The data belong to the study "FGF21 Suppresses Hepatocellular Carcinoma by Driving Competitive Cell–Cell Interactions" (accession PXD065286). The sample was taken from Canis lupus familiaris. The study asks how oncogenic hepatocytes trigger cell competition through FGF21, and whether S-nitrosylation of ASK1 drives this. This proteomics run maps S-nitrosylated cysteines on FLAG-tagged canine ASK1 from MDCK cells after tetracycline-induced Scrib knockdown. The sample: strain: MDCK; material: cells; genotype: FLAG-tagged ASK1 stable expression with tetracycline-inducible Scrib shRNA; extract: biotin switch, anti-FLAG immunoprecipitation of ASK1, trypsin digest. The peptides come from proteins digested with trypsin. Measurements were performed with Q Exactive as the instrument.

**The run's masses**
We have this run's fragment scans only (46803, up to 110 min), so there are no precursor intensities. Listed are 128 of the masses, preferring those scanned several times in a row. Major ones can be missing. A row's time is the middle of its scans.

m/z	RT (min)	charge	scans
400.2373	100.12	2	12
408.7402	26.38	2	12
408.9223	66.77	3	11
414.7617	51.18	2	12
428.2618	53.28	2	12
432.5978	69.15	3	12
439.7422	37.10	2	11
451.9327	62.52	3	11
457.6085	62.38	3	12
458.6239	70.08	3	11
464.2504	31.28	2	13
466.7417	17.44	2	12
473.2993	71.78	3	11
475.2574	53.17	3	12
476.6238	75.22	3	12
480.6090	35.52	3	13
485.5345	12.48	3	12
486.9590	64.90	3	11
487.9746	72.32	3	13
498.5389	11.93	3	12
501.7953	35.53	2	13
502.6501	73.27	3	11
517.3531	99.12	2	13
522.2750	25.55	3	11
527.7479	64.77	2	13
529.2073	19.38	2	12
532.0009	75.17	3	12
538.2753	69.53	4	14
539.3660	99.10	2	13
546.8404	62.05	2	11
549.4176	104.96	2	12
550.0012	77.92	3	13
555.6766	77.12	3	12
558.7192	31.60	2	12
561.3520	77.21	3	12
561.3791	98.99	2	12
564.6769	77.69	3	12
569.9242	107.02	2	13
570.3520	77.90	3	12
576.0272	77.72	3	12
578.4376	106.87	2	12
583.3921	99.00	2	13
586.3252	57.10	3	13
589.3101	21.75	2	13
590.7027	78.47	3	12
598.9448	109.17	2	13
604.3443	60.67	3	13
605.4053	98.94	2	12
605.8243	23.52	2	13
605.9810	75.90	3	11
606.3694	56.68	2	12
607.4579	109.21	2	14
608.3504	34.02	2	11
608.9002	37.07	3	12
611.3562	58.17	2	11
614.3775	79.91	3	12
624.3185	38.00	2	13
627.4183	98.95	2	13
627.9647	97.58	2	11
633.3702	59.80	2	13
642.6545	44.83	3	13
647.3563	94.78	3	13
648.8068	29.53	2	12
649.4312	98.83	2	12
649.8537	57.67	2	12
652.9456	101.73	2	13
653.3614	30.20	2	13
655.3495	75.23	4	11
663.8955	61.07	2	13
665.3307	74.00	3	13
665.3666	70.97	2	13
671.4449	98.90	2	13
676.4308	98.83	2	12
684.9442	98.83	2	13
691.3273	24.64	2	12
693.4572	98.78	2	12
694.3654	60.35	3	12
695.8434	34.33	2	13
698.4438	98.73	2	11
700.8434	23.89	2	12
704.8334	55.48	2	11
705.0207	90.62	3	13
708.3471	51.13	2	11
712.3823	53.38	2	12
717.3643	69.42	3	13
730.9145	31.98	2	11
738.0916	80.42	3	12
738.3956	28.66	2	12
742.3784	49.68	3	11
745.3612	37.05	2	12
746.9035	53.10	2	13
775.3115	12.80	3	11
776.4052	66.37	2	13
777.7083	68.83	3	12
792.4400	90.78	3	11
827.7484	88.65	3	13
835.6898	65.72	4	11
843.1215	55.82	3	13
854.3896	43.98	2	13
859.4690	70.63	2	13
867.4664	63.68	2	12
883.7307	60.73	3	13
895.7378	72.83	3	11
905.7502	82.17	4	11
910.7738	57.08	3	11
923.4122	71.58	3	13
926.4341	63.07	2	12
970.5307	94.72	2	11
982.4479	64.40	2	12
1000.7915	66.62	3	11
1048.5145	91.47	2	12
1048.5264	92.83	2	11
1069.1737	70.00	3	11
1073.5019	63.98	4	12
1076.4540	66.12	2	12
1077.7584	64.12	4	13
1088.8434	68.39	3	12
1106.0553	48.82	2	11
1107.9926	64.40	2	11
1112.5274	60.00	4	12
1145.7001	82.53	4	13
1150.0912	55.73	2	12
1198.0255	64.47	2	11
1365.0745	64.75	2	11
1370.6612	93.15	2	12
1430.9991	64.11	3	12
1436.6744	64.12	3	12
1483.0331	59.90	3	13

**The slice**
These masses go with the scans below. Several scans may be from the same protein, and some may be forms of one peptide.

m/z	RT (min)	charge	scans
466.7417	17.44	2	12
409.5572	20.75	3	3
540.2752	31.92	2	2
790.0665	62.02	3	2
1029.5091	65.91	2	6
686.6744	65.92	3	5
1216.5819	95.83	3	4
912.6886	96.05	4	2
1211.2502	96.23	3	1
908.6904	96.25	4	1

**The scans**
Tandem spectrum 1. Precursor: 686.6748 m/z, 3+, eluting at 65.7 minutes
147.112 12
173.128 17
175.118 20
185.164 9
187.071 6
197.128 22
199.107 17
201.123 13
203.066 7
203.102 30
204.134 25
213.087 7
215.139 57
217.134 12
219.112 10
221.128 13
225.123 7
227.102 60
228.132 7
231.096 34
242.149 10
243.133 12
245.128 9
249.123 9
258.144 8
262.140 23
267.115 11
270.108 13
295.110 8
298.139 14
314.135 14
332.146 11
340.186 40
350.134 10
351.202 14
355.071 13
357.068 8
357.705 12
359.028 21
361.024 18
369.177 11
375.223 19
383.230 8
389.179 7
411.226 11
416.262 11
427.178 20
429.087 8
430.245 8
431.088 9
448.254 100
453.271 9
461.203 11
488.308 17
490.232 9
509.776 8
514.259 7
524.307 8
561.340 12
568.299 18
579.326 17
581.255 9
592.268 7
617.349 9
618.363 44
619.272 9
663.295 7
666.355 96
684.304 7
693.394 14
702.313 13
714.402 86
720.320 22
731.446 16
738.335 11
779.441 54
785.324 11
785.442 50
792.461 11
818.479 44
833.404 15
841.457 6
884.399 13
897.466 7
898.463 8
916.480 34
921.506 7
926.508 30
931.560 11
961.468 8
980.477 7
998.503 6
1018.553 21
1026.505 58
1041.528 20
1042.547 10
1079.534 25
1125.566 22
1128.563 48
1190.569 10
Ranking:
- TETFTGTLQYMAPEIIDK (0.99)
Source protein: mitogen-activated protein kinase kinase kinase (MAP3K5, A0A8C0RVK6)
What each peak is:
- y1, 147.112
- y2, 262.140
- y3, 375.223
- y4, 488.308
- y5, 617.349
- y6, 714.402
- y6++, 357.705
- y7, 785.442
- y8, 916.480
- y9, 1079.534
- b2, 231.096
- b3, 332.146
- b7, 738.335
- y8-H2O, 898.463
- y10-NH3, 1190.569
- b2-H2O, 213.087
- b3-H2O, 314.135
- b4-H2O, 461.203
- b6-H2O, 619.272
- b7-H2O, 720.320
- b8-H2O, 833.404
- b9-H2O, 961.468
- a2, 203.102
- internal APE, 298.139
- internal PEI, 340.186
- internal APEI, 411.226
- internal PEII, 453.271
- internal PEIID, 568.299

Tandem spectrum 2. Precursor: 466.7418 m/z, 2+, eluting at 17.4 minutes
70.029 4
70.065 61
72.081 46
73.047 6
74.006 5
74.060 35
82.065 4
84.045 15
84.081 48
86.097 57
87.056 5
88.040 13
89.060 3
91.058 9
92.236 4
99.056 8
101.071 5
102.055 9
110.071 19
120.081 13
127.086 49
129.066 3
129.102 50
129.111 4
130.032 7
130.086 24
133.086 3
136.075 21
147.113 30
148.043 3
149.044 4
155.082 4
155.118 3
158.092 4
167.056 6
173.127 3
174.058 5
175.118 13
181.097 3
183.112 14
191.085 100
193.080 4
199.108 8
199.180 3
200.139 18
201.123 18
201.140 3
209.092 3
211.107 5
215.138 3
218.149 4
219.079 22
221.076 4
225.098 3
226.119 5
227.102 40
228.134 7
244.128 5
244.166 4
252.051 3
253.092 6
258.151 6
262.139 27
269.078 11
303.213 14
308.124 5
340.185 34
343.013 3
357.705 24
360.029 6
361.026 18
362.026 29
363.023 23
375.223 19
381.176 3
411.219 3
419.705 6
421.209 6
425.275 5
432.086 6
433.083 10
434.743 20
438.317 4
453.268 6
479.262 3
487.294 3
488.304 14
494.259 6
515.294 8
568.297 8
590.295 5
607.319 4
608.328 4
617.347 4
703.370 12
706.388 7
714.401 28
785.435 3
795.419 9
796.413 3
Compared with scan 1, the neutral mass is about 1125.53 Da lighter. Recurring here: scan 1's y1, y2, y3, y4, y5, y6, y6++ and y7.
Ranking:
- M(ox)APEIIDK (0.99)
Source protein: mitogen-activated protein kinase kinase kinase (MAP3K5, A0A8C0RVK6)
What each peak is:
- y1, 147.113
- y2, 262.139
- y3, 375.223
- y4, 488.304
- y5, 617.347
- y6, 714.401
- y6++, 357.705
- y7, 785.435
- b2, 219.079
- y1-H2O, 129.102
- y1-NH3, 130.086
- y2-H2O, 244.128
- b2-CH4SO, 155.082
- b4-CH4SO, 381.176
- b5-CH4SO, 494.259
- a2, 191.085
- precursor-CH4SO++, 434.743
- internal PEI, 340.185
- internal PEII, 453.268
- internal PEIID, 568.297
- P immonium, 70.065
- E-H2O immonium, 84.045
- K-NH3 immonium, 84.081
- L/I immonium, 86.097
- D immonium, 88.040
- E immonium, 102.055

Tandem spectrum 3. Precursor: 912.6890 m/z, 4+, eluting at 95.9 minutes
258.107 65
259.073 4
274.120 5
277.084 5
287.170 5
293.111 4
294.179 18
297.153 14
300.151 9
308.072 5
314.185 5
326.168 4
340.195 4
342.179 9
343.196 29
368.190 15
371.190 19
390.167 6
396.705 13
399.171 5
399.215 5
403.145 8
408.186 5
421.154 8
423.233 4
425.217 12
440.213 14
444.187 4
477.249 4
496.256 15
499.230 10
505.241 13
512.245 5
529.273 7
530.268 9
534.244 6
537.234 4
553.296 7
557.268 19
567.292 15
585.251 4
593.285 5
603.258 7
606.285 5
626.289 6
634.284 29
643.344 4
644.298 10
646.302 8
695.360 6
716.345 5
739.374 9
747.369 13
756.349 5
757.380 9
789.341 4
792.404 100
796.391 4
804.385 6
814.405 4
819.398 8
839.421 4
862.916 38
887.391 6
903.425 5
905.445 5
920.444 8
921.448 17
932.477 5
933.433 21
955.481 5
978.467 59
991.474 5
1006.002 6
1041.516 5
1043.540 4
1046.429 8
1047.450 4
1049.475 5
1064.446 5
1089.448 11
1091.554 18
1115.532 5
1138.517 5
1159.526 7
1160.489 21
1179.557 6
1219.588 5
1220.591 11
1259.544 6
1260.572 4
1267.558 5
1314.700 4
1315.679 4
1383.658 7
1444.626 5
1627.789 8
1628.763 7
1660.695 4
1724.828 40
Ranking:
- AADIWSLGC[+45.9877]TIIEM[+15.9949]ATGKPPFYELGEPQAAMFK (0.90)
Source protein: mitogen-activated protein kinase kinase kinase (MAP3K5, A0A8C0RVK6)
What each peak is:
- y2, 294.179
- y3, 425.217
- y4, 496.256
- y5, 567.292
- y7, 792.404
- y7++, 396.705
- y8, 921.448
- y9, 978.467
- y10, 1091.554
- y11, 1220.591
- y12, 1383.658
- y14, 1627.789
- y15, 1724.828
- y15++, 862.916
- y17++, 955.481
- y18++, 1006.002
- y19++, 1041.516
- y21++, 1179.557
- b3, 258.107
- b4, 371.190
- b5, 557.268
- b6, 644.298
- b7, 757.380
- b8, 814.405
- b10, 1064.446
- y8-H2O, 903.425
- b6-H2O, 626.289
- b7-H2O, 739.374
- b8-H2O, 796.391
- b10-H2O, 1046.429
- b11-H2O, 1159.526
- a4, 343.196
- a5, 529.273
- internal EM[+15.9949]-H2O, 259.073
- internal WS, 274.120
- internal EM[+15.9949], 277.084
- internal TGK, 287.170
- internal YE, 293.111
- internal PQA, 297.153
- internal GC[+45.9877]T, 308.072
- internal PPF, 342.179
- internal PQAA, 368.190
- internal IEM[+15.9949], 390.167
- internal PFY, 408.186
- internal LGC[+45.9877]T, 421.154
- internal PQAAM, 499.230
- internal PPFY, 505.241
- internal PFYE, 537.234
- internal PPFYE, 634.284
- internal PQAAMF, 646.302
- internal PPFYEL, 747.369

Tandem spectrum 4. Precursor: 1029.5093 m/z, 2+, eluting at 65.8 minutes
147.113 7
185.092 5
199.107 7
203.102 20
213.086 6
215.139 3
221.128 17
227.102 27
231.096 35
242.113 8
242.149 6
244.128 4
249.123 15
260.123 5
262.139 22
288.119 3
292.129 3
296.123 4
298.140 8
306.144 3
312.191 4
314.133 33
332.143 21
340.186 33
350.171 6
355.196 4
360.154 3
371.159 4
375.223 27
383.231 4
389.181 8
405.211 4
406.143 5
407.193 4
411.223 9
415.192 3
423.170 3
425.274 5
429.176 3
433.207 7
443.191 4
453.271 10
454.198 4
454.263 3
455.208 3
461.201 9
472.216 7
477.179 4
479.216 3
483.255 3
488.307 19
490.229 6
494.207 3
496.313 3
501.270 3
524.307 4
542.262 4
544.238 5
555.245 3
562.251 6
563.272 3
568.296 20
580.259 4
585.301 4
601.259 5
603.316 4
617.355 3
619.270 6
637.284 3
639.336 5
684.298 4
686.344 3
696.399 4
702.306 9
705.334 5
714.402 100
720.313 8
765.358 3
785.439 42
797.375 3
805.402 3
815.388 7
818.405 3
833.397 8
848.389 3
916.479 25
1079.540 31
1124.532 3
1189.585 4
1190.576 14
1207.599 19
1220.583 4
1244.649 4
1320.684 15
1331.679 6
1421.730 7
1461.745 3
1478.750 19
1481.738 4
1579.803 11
The same neutral mass as scan 1, in a different charge state and at about the same time. Shared peaks include that scan's y2, y3, y4, y5, y6, y7, y8 and y9.
Ranking:
- TETFTGTLQYMAPEIIDK (0.99)
Source protein: mitogen-activated protein kinase kinase kinase (MAP3K5, A0A8C0RVK6)
What each peak is:
- y1, 147.113
- y2, 262.139
- y3, 375.223
- y4, 488.307
- y5, 617.355
- y6, 714.402
- y7, 785.439
- y8, 916.479
- y9, 1079.540
- y10, 1207.599
- y11, 1320.684
- y12, 1421.730
- y13, 1478.750
- y14, 1579.803
- b2, 231.096
- b3, 332.143
- b4, 479.216
- b5, 580.259
- b6, 637.284
- y2-H2O, 244.128
- y10-H2O, 1189.585
- y10-NH3, 1190.576
- b2-H2O, 213.086
- b3-H2O, 314.133
- b4-H2O, 461.201
- b5-H2O, 562.251
- b6-H2O, 619.270
- b7-H2O, 720.313
- b8-H2O, 833.397
- b10-H2O, 1124.532
- a2, 203.102
- internal PE-CO, 199.107
- internal TL, 215.139
- internal TF-CO, 221.128
- internal PE, 227.102
- internal TGT-H2O, 242.113
- internal LQ, 242.149
- internal TF, 249.123
- internal TGT, 260.123
- internal QY, 292.129
- internal APE, 298.140
- internal FTG, 306.144
- internal PEI, 340.186
- internal TFT, 350.171
- internal LQY, 405.211
- internal TFTG, 407.193
- internal APEI, 411.223
- internal QYM, 423.170
- internal PEII, 453.271
- internal QYMA, 494.207
- internal PEIID, 568.296

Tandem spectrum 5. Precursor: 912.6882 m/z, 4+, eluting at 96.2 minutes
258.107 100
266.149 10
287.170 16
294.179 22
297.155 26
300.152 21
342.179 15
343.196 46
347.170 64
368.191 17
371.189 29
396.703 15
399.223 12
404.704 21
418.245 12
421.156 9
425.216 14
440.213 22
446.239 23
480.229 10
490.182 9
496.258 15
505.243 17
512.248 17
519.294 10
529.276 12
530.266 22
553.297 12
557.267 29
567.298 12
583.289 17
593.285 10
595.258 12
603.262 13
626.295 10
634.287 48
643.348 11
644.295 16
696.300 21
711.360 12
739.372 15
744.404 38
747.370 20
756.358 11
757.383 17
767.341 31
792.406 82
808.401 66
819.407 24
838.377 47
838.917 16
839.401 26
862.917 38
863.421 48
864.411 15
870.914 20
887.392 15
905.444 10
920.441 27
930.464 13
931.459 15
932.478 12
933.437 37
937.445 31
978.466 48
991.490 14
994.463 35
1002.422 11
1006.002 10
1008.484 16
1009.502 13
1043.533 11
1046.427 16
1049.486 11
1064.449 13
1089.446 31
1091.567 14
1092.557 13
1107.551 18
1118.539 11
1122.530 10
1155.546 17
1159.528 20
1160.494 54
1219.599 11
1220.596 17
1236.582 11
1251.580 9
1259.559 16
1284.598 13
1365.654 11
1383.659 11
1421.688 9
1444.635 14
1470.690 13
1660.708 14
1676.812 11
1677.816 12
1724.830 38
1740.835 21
The same precursor as scan 3 and at about the same time. Shared peaks include that scan's y7++, y9, y10, y11, y12, y15, y15++ and y18++.
Ranking:
- AADIWSLGC[+45.9877]TIIEM[+15.9949]ATGKPPFYELGEPQAAMFK (0.90)
Source protein: mitogen-activated protein kinase kinase kinase (MAP3K5, A0A8C0RVK6)
What each peak is:
- y2, 294.179
- y3, 425.216
- y4, 496.258
- y5, 567.298
- y7, 792.406
- y7++, 396.703
- y9, 978.466
- y10, 1091.567
- y11, 1220.596
- y12, 1383.659
- y15, 1724.830
- y15++, 862.917
- y18++, 1006.002
- b3, 258.107
- b4, 371.189
- b5, 557.267
- b6, 644.295
- b7, 757.383
- b10, 1064.449
- y12-H2O, 1365.654
- b6-H2O, 626.295
- b7-H2O, 739.372
- b10-H2O, 1046.427
- b11-H2O, 1159.528
- a4, 343.196
- a5, 529.276
- internal TGK, 287.170
- internal PQA, 297.155
- internal ADI, 300.152
- internal PPF, 342.179
- internal PQAA, 368.191
- internal LGC[+45.9877]T, 421.156
- internal PPFY, 505.243
- internal PPFYE, 634.287
- internal PPFYEL, 747.370
- y15++ isotope, 863.421

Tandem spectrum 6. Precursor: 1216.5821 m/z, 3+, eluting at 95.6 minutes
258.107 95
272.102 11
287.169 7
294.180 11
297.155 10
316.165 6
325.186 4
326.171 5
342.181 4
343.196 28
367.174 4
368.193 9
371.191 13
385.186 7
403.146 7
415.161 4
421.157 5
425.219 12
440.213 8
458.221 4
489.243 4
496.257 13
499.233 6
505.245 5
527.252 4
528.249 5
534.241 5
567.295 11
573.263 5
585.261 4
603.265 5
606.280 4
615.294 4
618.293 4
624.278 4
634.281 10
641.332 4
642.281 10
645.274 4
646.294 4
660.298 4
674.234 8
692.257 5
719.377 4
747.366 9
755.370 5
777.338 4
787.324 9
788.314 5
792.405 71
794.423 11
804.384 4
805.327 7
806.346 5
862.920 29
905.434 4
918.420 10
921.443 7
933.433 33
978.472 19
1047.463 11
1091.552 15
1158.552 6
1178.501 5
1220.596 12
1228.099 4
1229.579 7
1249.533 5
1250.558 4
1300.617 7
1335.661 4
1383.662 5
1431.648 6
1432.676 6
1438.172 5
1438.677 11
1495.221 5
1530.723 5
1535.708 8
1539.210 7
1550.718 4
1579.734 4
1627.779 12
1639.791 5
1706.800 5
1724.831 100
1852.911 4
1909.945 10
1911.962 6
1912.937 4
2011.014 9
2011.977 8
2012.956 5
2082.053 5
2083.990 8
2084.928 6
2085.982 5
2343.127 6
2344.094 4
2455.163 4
The same neutral mass as scan 5, in a different charge state. A modification may sit on another residue here, which would move the fragments between the two sites. Shared peaks include that scan's y5, y7, y9, y10, y11, y12, y15 and y15++.
Ranking:
- AADIW[+15.9949]SLGC[+45.9877]TIIEMATGKPPFYELGEPQAAMFK (0.90)
Source protein: mitogen-activated protein kinase kinase kinase (MAP3K5, A0A8C0RVK6)
What each peak is:
- y2, 294.180
- y3, 425.219
- y4, 496.257
- y5, 567.295
- y7, 792.405
- y8, 921.443
- y9, 978.472
- y10, 1091.552
- y11, 1220.596
- y12, 1383.662
- y13, 1530.723
- y14, 1627.779
- y15, 1724.831
- y15++, 862.920
- y16, 1852.911
- y17, 1909.945
- y18, 2011.014
- y19, 2082.053
- y22++, 1228.099
- y26++, 1438.172
- b3, 258.107
- b4, 371.191
- b5, 573.263
- b6, 660.298
- y15-H2O, 1706.800
- b6-H2O, 642.281
- b7-H2O, 755.370
- a4, 343.196
- internal TGK, 287.169
- internal PQA, 297.155
- internal IW[+15.9949], 316.165
- internal PPF, 342.181
- internal PQAA, 368.193
- internal LGC[+45.9877]T, 421.157
- internal PQAAM, 499.233
- internal PPFY, 505.245
- internal PPFYE, 634.281
- internal PPFYEL, 747.366
- y26++ isotope, 1438.677

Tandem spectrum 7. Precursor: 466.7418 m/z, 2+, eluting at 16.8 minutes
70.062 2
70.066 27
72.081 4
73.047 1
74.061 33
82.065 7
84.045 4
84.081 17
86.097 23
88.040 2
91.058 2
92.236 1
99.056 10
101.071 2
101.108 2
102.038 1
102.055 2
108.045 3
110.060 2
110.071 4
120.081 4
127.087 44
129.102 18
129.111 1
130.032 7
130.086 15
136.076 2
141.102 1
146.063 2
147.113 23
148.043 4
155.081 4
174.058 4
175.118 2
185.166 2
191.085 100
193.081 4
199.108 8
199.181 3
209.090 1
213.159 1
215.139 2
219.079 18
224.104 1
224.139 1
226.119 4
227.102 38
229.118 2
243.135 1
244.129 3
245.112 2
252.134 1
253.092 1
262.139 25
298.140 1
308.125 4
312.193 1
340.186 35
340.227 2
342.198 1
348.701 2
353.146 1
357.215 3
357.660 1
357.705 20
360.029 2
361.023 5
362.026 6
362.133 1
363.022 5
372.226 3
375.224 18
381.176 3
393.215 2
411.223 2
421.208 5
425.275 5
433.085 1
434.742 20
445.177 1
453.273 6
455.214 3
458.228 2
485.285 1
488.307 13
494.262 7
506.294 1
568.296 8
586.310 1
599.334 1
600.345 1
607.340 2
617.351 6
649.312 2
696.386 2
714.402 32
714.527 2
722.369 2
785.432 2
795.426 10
The same precursor as scan 2. The peaks in common include that scan's y1, y2, y3, y4, y5, y6, y6++ and y7.
Ranking:
- M(ox)APEIIDK (0.99)
Source protein: mitogen-activated protein kinase kinase kinase (MAP3K5, A0A8C0RVK6)
What each peak is:
- y1, 147.113
- y2, 262.139
- y3, 375.224
- y4, 488.307
- y5, 617.351
- y6, 714.402
- y6++, 357.705
- y7, 785.432
- b2, 219.079
- b4, 445.177
- y1-H2O, 129.102
- y1-NH3, 130.086
- y2-H2O, 244.129
- y2-NH3, 245.112
- y3-H2O, 357.215
- y5-H2O, 599.334
- y6-H2O, 696.386
- y6-H2O++, 348.701
- b2-CH4SO, 155.081
- b3-CH4SO, 252.134
- b4-CH4SO, 381.176
- b5-CH4SO, 494.262
- b7-CH4SO, 722.369
- a2, 191.085
- precursor-CH4SO++, 434.742
- precursor-NH3++, 458.228
- internal PE-CO, 199.108
- internal PE-H2O, 209.090
- internal EI-CO, 215.139
- internal PE, 227.102
- internal ID, 229.118
- internal EI, 243.135
- internal APE, 298.140
- internal PEI, 340.186
- internal APEI, 411.223
- internal PEII, 453.273
- internal PEIID, 568.296
- P immonium, 70.066
- E-H2O immonium, 84.045
- K-NH3 immonium, 84.081
- L/I immonium, 86.097
- D immonium, 88.040
- K immonium, 101.108
- E immonium, 102.055

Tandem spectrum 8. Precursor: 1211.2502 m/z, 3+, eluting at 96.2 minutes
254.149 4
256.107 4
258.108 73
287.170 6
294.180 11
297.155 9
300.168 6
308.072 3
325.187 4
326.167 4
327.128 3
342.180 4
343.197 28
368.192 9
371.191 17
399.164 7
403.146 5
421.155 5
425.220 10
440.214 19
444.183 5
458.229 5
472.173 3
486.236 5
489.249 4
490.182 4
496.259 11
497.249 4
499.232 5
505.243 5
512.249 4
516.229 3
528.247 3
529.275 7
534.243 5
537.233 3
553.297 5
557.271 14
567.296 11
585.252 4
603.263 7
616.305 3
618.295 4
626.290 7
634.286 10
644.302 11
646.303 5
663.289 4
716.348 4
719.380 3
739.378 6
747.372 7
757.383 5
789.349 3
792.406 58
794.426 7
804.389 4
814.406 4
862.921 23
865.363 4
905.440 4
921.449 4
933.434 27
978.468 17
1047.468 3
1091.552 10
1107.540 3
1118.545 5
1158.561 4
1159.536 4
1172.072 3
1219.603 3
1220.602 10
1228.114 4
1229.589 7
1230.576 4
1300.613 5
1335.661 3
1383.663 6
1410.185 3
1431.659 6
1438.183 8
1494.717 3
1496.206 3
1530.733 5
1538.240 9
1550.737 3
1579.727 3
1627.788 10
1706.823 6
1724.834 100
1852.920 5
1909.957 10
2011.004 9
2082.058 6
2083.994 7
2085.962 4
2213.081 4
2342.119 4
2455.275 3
Against scan 5, the neutral mass is about 15.99 Da lighter. The peaks in common include scan 5's y5, y7, y9, y10, y11, y12, y15 and y15++.
Ranking:
- AADIWSLGC[+45.9877]TIIEMATGKPPFYELGEPQAAMFK (0.90)
Source protein: mitogen-activated protein kinase kinase kinase (MAP3K5, A0A8C0RVK6)
What each peak is:
- y2, 294.180
- y3, 425.220
- y4, 496.259
- y5, 567.296
- y7, 792.406
- y8, 921.449
- y9, 978.468
- y10, 1091.552
- y11, 1220.602
- y12, 1383.663
- y13, 1530.733
- y14, 1627.788
- y15, 1724.834
- y15++, 862.921
- y16, 1852.920
- y17, 1909.957
- y18, 2011.004
- y19, 2082.058
- y20, 2213.081
- y21, 2342.119
- y22++, 1228.114
- y26++, 1438.183
- y27++, 1494.717
- y28++, 1538.240
- b3, 258.108
- b4, 371.191
- b5, 557.271
- b6, 644.302
- b7, 757.383
- b8, 814.406
- y15-H2O, 1706.823
- y22-NH3++, 1219.603
- b6-H2O, 626.290
- b7-H2O, 739.378
- b11-H2O, 1159.536
- b20-H2O, 2083.994
- a4, 343.197
- a5, 529.275
- a6, 616.305
- internal TGK, 287.170
- internal PQA, 297.155
- internal IW, 300.168
- internal GC[+45.9877]T, 308.072
- internal PPF, 342.180
- internal PQAA, 368.192
- internal LGC[+45.9877]T, 421.155
- internal ADIW, 486.236
- internal PQAAM, 499.232
- internal PPFY, 505.243
- internal PFYE, 537.233
- internal PPFYE, 634.286
- internal PQAAMF, 646.303
- internal PPFYEL, 747.372

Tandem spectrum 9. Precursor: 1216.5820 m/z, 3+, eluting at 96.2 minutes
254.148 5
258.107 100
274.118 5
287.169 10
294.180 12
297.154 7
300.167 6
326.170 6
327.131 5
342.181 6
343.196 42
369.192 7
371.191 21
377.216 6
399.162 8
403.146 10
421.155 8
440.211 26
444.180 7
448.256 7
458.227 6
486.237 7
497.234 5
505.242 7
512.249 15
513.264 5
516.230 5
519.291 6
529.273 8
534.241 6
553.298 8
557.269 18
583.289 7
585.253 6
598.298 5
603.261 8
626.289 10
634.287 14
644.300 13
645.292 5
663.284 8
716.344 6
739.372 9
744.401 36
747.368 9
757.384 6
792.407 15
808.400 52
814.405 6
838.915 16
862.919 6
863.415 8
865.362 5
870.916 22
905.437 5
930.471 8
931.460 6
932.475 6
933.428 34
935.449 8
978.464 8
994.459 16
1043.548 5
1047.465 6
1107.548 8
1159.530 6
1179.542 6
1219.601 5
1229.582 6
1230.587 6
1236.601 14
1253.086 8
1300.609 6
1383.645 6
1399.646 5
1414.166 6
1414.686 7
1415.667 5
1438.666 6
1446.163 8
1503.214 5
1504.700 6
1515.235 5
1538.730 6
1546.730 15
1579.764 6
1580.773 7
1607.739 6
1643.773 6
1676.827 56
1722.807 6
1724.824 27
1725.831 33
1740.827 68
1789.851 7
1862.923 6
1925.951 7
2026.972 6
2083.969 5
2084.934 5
Same precursor as scan 6. A modification may sit on another residue here, which would move the fragments between the two sites. The peaks in common include scan 6's b3, b4 and y2.
Ranking:
- AADIWSLGC[+45.9877]TIIEMATGKPPFYELGEPQAAM[+15.9949]FK (0.90)
Source protein: mitogen-activated protein kinase kinase kinase (MAP3K5, A0A8C0RVK6)
What each peak is:
- y2, 294.180
- y4, 512.249
- y5, 583.289
- y7, 808.400
- y9, 994.459
- y10, 1107.548
- y11, 1236.601
- y12, 1399.646
- y13, 1546.730
- y14, 1643.773
- y15, 1740.827
- y15++, 870.916
- y17, 1925.951
- y18, 2026.972
- y21++, 1179.542
- y26++, 1446.163
- b3, 258.107
- b4, 371.191
- b5, 557.269
- b6, 644.300
- b7, 757.384
- b8, 814.405
- b16, 1722.807
- y3-CH4SO, 377.216
- y4-CH4SO, 448.256
- y5-CH4SO, 519.291
- y7-CH4SO, 744.401
- y10-CH4SO, 1043.548
- y14-CH4SO, 1579.764
- y15-CH4SO, 1676.827
- y15-CH4SO++, 838.915
- y26-CH4SO++, 1414.166
- b6-H2O, 626.289
- b7-H2O, 739.372
- b11-H2O, 1159.530
- b20-H2O, 2083.969
- a4, 343.196
- a5, 529.273
- internal WS, 274.118
- internal TGK, 287.169
- internal PQA, 297.154
- internal IW, 300.167
- internal PPF, 342.181
- internal LGC[+45.9877]T, 421.155
- internal PPFY, 505.242
- internal PPFYE, 634.287
- internal PPFYEL, 747.368
- y14-CH4SO isotope, 1580.773

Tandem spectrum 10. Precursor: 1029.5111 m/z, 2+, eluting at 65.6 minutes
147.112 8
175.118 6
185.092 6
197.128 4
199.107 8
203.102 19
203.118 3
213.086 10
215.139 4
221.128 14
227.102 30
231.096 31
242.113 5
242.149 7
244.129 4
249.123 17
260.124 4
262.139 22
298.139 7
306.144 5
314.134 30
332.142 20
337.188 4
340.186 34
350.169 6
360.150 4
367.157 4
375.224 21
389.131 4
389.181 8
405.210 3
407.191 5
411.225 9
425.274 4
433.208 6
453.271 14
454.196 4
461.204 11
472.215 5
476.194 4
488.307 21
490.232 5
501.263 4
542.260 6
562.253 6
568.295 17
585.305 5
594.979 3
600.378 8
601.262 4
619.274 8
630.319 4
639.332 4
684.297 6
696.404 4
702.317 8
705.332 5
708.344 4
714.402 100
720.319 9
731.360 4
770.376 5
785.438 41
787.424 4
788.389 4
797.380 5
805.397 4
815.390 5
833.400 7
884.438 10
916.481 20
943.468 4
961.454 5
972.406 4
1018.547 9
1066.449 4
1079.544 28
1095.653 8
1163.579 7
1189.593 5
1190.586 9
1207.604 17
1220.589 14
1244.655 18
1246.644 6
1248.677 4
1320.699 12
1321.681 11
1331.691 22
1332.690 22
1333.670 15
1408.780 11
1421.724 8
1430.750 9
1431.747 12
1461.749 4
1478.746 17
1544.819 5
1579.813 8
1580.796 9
The same precursor as scan 4 and at about the same time. The peaks in common include that scan's y7, y8, y9, y10, y11, y12, y13 and y14.
Ranking:
- TETFTGTLQYMAPEIIDK (0.99)
Source protein: mitogen-activated protein kinase kinase kinase (MAP3K5, A0A8C0RVK6)
What each peak is:
- y1, 147.112
- y2, 262.139
- y3, 375.224
- y4, 488.307
- y6, 714.402
- y7, 785.438
- y8, 916.481
- y9, 1079.544
- y10, 1207.604
- y11, 1320.699
- y12, 1421.724
- y13, 1478.746
- y14, 1579.813
- b2, 231.096
- b3, 332.142
- y2-H2O, 244.129
- y10-H2O, 1189.593
- y10-NH3, 1190.586
- y13-NH3, 1461.749
- y13-NH3++, 731.360
- b2-H2O, 213.086
- b3-H2O, 314.134
- b4-H2O, 461.204
- b5-H2O, 562.253
- b6-H2O, 619.274
- b7-H2O, 720.319
- b8-H2O, 833.400
- b9-H2O, 961.454
- a2, 203.102
- internal TL-H2O, 197.128
- internal PE-CO, 199.107
- internal TL, 215.139
- internal TF-CO, 221.128
- internal PE, 227.102
- internal TGT-H2O, 242.113
- internal LQ, 242.149
- internal TF, 249.123
- internal TGT, 260.124
- internal APE, 298.139
- internal FTG, 306.144
- internal PEI, 340.186
- internal TFT, 350.169
- internal LQY, 405.210
- internal TFTG, 407.191
- internal APEI, 411.225
- internal PEII, 453.271
- internal PEIID, 568.295

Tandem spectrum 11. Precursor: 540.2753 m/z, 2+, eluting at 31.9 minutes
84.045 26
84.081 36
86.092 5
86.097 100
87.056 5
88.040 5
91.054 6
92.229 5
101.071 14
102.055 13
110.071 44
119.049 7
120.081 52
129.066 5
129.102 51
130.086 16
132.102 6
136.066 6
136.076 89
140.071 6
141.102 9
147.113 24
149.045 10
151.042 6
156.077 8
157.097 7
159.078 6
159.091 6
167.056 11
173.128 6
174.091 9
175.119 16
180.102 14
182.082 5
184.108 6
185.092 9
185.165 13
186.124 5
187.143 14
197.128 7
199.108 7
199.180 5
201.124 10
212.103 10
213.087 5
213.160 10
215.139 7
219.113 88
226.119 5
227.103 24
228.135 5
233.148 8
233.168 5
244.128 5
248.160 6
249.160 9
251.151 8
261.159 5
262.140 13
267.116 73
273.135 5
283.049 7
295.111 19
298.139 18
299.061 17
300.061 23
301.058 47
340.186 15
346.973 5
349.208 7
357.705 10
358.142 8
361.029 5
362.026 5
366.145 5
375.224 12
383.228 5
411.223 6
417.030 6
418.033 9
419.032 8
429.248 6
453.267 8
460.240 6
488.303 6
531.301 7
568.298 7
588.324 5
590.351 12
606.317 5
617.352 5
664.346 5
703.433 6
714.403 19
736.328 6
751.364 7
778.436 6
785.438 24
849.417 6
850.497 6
Against scan 1, the neutral mass is about 978.47 Da lighter. Recurring here: that scan's y1, y2, y3, y4, y5, y6, y6++ and y7.
Ranking:
- YMAPEIIDK (0.99)
Source protein: mitogen-activated protein kinase kinase kinase (MAP3K5, A0A8C0RVK6)
What each peak is:
- y1, 147.113
- y2, 262.140
- y3, 375.224
- y4, 488.303
- y5, 617.352
- y6, 714.403
- y6++, 357.705
- y7, 785.438
- b2, 295.111
- b3, 366.145
- y1-H2O, 129.102
- y1-NH3, 130.086
- y2-H2O, 244.128
- a2, 267.116
- internal APE, 298.139
- internal PEI, 340.186
- internal APEI, 411.223
- internal PEII, 453.267
- internal PEIID, 568.298
- E-H2O immonium, 84.045
- K-NH3 immonium, 84.081
- L/I immonium, 86.097
- D immonium, 88.040
- E immonium, 102.055
- Y immonium, 136.076

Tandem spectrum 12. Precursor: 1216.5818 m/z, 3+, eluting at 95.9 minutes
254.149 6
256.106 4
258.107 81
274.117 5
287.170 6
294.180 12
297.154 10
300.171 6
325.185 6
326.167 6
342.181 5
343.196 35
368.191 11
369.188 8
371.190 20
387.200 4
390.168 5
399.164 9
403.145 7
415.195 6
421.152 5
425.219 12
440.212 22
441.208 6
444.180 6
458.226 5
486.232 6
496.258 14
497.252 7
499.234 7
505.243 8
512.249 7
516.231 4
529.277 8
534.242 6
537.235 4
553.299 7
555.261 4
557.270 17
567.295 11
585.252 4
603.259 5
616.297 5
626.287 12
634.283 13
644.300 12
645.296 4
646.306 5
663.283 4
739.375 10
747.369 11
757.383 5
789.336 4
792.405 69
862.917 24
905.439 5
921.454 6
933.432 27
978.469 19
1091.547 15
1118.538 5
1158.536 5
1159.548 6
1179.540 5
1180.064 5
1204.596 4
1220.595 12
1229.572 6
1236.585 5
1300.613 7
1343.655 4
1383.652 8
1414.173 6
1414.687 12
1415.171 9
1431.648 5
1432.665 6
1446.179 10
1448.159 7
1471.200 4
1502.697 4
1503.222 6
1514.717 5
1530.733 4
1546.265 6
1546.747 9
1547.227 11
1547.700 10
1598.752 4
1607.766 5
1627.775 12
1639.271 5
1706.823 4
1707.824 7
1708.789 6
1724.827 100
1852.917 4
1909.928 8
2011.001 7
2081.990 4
Same neutral mass as scan 5, at another charge and at about the same time. Recurring here: that scan's y5, y7, y9, y10, y11, y12, y15 and y15++.
Ranking:
- AADIWSLGC[+45.9877]TIIEM[+15.9949]ATGKPPFYELGEPQAAMFK (0.90)
Source protein: mitogen-activated protein kinase kinase kinase (MAP3K5, A0A8C0RVK6)
What each peak is:
- y2, 294.180
- y3, 425.219
- y4, 496.258
- y5, 567.295
- y7, 792.405
- y8, 921.454
- y9, 978.469
- y10, 1091.547
- y11, 1220.595
- y12, 1383.652
- y13, 1530.733
- y14, 1627.775
- y15, 1724.827
- y15++, 862.917
- y16, 1852.917
- y17, 1909.928
- y18, 2011.001
- y21++, 1179.540
- y26++, 1446.179
- y27++, 1502.697
- y29++, 1639.271
- b3, 258.107
- b4, 371.190
- b5, 557.270
- b6, 644.300
- b7, 757.383
- y15-H2O, 1706.823
- y15-NH3, 1707.824
- y26-CH4SO++, 1414.173
- b6-H2O, 626.287
- b7-H2O, 739.375
- a4, 343.196
- a5, 529.277
- internal WS-H2O, 256.106
- internal WS, 274.117
- internal TGK, 287.170
- internal PQA, 297.154
- internal IW, 300.171
- internal PPF, 342.181
- internal PQAA, 368.191
- internal IWS-H2O, 369.188
- internal IWS, 387.200
- internal IEM[+15.9949], 390.168
- internal DIW, 415.195
- internal LGC[+45.9877]T, 421.152
- internal ADIW, 486.232
- internal PQAAM, 499.234
- internal PPFY, 505.243
- internal PFYE, 537.235
- internal PPFYE, 634.283
- internal PPFYEL, 747.369
- y26-CH4SO++ isotope, 1414.687

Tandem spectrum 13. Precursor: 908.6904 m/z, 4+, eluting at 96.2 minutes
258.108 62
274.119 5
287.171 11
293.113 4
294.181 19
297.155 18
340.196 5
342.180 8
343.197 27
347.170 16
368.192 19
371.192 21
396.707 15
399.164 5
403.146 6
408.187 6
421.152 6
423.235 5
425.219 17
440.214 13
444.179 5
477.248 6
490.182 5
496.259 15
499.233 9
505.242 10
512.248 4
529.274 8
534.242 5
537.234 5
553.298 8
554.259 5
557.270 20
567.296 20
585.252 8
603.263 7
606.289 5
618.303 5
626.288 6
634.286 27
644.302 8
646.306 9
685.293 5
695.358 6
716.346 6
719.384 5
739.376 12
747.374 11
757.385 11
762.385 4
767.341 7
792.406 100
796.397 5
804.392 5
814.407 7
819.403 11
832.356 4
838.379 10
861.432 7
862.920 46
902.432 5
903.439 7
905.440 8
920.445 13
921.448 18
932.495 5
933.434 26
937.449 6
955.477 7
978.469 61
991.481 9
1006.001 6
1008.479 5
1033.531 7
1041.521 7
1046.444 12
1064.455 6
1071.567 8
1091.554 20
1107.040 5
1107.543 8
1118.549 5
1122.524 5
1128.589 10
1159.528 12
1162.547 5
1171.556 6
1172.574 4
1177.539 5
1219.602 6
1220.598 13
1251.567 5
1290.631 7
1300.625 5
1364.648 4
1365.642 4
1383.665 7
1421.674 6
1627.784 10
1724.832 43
The same neutral mass as scan 8, at another charge and at about the same time. Shared peaks include scan 8's y8, y9, y10, y11, y12, y14, y15 and y15++.
Ranking:
- AADIWSLGC[+45.9877]TIIEMATGKPPFYELGEPQAAMFK (0.90)
Source protein: mitogen-activated protein kinase kinase kinase (MAP3K5, A0A8C0RVK6)
What each peak is:
- y2, 294.181
- y3, 425.219
- y4, 496.259
- y5, 567.296
- y6, 695.358
- y7, 792.406
- y7++, 396.707
- y8, 921.448
- y9, 978.469
- y10, 1091.554
- y11, 1220.598
- y12, 1383.665
- y14, 1627.784
- y15, 1724.832
- y15++, 862.920
- y17++, 955.477
- y18++, 1006.001
- y19++, 1041.521
- y20++, 1107.040
- y21++, 1171.556
- b3, 258.108
- b4, 371.192
- b5, 557.270
- b6, 644.302
- b7, 757.385
- b8, 814.407
- b10, 1064.455
- b11, 1177.539
- b12, 1290.631
- y8-H2O, 903.439
- y12-H2O, 1365.642
- y21-H2O++, 1162.547
- b6-H2O, 626.288
- b7-H2O, 739.376
- b8-H2O, 796.397
- b10-H2O, 1046.444
- b11-H2O, 1159.528
- a4, 343.197
- a5, 529.274
- internal WS, 274.119
- internal TGK, 287.171
- internal YE, 293.113
- internal PQA, 297.155
- internal PPF, 342.180
- internal PQAA, 368.192
- internal PQAAM, 499.233
- internal PPFY, 505.242
- internal PFYE, 537.234
- internal PPFYE, 634.286
- internal PPFYEL, 747.374
- y20++ isotope, 1107.543

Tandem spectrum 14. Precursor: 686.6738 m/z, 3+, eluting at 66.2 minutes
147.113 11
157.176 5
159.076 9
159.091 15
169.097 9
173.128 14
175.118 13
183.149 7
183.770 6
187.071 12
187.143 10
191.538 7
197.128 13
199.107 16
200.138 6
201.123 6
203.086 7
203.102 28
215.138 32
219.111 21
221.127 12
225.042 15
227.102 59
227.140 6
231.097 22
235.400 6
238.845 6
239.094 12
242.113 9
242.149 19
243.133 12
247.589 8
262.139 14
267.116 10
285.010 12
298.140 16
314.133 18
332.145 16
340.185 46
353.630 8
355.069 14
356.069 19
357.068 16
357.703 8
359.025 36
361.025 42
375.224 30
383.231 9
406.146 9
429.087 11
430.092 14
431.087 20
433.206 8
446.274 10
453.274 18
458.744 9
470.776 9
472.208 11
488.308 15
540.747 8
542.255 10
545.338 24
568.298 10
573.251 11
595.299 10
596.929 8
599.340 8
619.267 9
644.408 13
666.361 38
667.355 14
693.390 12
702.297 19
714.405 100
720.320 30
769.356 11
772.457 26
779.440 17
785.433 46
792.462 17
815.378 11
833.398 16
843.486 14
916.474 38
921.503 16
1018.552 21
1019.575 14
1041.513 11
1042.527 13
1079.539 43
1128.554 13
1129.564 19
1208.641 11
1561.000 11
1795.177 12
Same precursor as scan 1. The peaks in common include scan 1's y2, y3, y4, y6, y6++, y7, y8 and y9.
Ranking:
- TETFTGTLQYMAPEIIDK (0.99)
Source protein: mitogen-activated protein kinase kinase kinase (MAP3K5, A0A8C0RVK6)
What each peak is:
- y1, 147.113
- y2, 262.139
- y3, 375.224
- y4, 488.308
- y6, 714.405
- y6++, 357.703
- y7, 785.433
- y8, 916.474
- y8++, 458.744
- y9, 1079.539
- b2, 231.097
- b3, 332.145
- y5-H2O, 599.340
- y10-H2O++, 595.299
- b3-H2O, 314.133
- b6-H2O, 619.267
- b7-H2O, 720.320
- b8-H2O, 833.398
- a2, 203.102
- internal APE, 298.140
- internal PEI, 340.185
- internal PEII, 453.274
- internal PEIID, 568.298

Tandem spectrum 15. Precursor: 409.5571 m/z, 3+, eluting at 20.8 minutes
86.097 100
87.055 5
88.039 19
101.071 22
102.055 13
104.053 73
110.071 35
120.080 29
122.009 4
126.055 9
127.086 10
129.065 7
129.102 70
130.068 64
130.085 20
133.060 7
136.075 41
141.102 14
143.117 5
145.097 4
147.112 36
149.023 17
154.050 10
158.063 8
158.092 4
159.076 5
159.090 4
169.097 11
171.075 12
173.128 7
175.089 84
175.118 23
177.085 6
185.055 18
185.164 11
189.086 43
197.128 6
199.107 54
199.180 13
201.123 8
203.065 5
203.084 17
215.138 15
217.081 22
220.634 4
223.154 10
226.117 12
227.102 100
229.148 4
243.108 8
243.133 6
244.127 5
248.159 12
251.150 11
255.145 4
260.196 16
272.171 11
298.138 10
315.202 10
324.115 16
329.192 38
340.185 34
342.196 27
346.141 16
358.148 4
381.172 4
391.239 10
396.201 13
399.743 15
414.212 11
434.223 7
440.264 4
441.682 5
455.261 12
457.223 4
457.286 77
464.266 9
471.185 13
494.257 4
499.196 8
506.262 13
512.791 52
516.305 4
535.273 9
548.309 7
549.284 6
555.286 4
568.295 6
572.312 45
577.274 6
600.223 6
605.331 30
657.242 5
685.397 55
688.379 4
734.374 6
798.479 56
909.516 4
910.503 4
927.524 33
Ranking:
- MAPEIIDKGPR (0.99)
Source protein: mitogen-activated protein kinase kinase kinase (MAP3K5, A0A8C0RVK6)
What each peak is:
- y1, 175.118
- y2, 272.171
- y3, 329.192
- y4, 457.286
- y4++, 229.148
- y5, 572.312
- y6, 685.397
- y7, 798.479
- y7++, 399.743
- y8, 927.524
- y8++, 464.266
- y9++, 512.791
- y9+++, 342.196
- y10++, 548.309
- b2, 203.084
- y1-NH3, 158.092
- y2-NH3, 255.145
- y4-NH3, 440.264
- y4-NH3++, 220.634
- y5-NH3, 555.286
- y8-H2O, 909.516
- y8-NH3, 910.503
- y8-H2O++, 455.261
- a2, 175.089
- internal APE, 298.138
- internal PEI, 340.185
- internal PEIID, 568.295
- L/I immonium, 86.097
- D immonium, 88.039
- E immonium, 102.055
- M immonium, 104.053

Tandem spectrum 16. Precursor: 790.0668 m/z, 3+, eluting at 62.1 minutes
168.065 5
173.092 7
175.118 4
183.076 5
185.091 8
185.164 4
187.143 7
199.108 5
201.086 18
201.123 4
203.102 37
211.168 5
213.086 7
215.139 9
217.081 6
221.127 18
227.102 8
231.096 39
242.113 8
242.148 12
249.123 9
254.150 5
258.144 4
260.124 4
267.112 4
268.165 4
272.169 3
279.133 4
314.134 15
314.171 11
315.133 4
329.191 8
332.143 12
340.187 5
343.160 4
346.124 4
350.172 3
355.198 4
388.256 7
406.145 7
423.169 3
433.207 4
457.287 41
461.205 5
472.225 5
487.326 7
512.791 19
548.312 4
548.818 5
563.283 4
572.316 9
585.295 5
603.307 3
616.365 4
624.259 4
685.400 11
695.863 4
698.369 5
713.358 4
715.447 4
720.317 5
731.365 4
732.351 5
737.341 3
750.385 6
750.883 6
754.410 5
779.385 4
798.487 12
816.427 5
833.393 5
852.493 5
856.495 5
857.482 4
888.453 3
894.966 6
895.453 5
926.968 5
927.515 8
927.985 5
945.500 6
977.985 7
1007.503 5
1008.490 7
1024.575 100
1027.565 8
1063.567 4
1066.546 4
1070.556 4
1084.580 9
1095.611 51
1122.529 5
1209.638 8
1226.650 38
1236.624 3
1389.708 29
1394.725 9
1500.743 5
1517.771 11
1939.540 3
Against scan 10, the neutral mass is about 310.17 Da heavier. Recurring here: scan 10's b2 and b3. Shifted by that mass: scan 10's y1 to 457.287 (y4 here), y2 to 572.316 (y5 here), y3 to 685.400 (y6 here), y4 to 798.487 (y7 here), y6 to 1024.575 (y9 here).
Ranking:
- TETFTGTLQYMAPEIIDKGPR (0.99)
Source protein: mitogen-activated protein kinase kinase kinase (MAP3K5, A0A8C0RVK6)
What each peak is:
- y1, 175.118
- y2, 272.169
- y3, 329.191
- y4, 457.287
- y5, 572.316
- y6, 685.400
- y7, 798.487
- y8, 927.515
- y9, 1024.575
- y9++, 512.791
- y10, 1095.611
- y10++, 548.312
- y11, 1226.650
- y12, 1389.708
- y13, 1517.771
- y16++, 894.966
- y17++, 945.500
- b2, 231.096
- b3, 332.143
- y11-NH3, 1209.638
- y13-NH3, 1500.743
- y13-H2O++, 750.385
- y13-NH3++, 750.883
- b2-H2O, 213.086
- b3-H2O, 314.134
- b4-H2O, 461.205
- b7-H2O, 720.317
- b8-H2O, 833.393
- a2, 203.102
- internal TL-CO, 187.143
- internal PE-CO, 199.108
- internal TL, 215.139
- internal TF-CO, 221.127
- internal PE, 227.102
- internal TGT-H2O, 242.113
- internal LQ, 242.148
- internal TF, 249.123
- internal TGT, 260.124
- internal PEI, 340.187
- internal TFT, 350.172
- internal QYM, 423.169
- y10++ isotope, 548.818

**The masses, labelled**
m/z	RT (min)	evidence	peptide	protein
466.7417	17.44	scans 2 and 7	M(ox)APEIIDK	MAP3K5
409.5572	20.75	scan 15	MAPEIIDKGPR	MAP3K5
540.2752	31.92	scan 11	YMAPEIIDK	MAP3K5
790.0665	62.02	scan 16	TETFTGTLQYMAPEIIDKGPR	MAP3K5
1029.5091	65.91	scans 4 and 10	TETFTGTLQYMAPEIIDK	MAP3K5
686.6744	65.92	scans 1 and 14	TETFTGTLQYMAPEIIDK	MAP3K5
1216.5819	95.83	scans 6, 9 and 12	AADIW[+15.9949]SLGC[+45.9877]TIIEMATGKPPFYELGEPQAAMFK	MAP3K5
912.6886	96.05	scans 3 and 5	AADIWSLGC[+45.9877]TIIEM[+15.9949]ATGKPPFYELGEPQAAMFK	MAP3K5
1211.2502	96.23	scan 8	AADIWSLGC[+45.9877]TIIEMATGKPPFYELGEPQAAMFK	MAP3K5
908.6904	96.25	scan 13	AADIWSLGC[+45.9877]TIIEMATGKPPFYELGEPQAAMFK	MAP3K5

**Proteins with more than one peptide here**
- Scans 1, 2, 3, 4, 5, 6, 7, 8, 9, 10, 11, 12, 13, 14, 15 and 16: 6 peptides of mitogen-activated protein kinase kinase kinase (MAP3K5, A0A8C0RVK6). These scans cover residues 828-848 and 853-885 of its 1366 residues.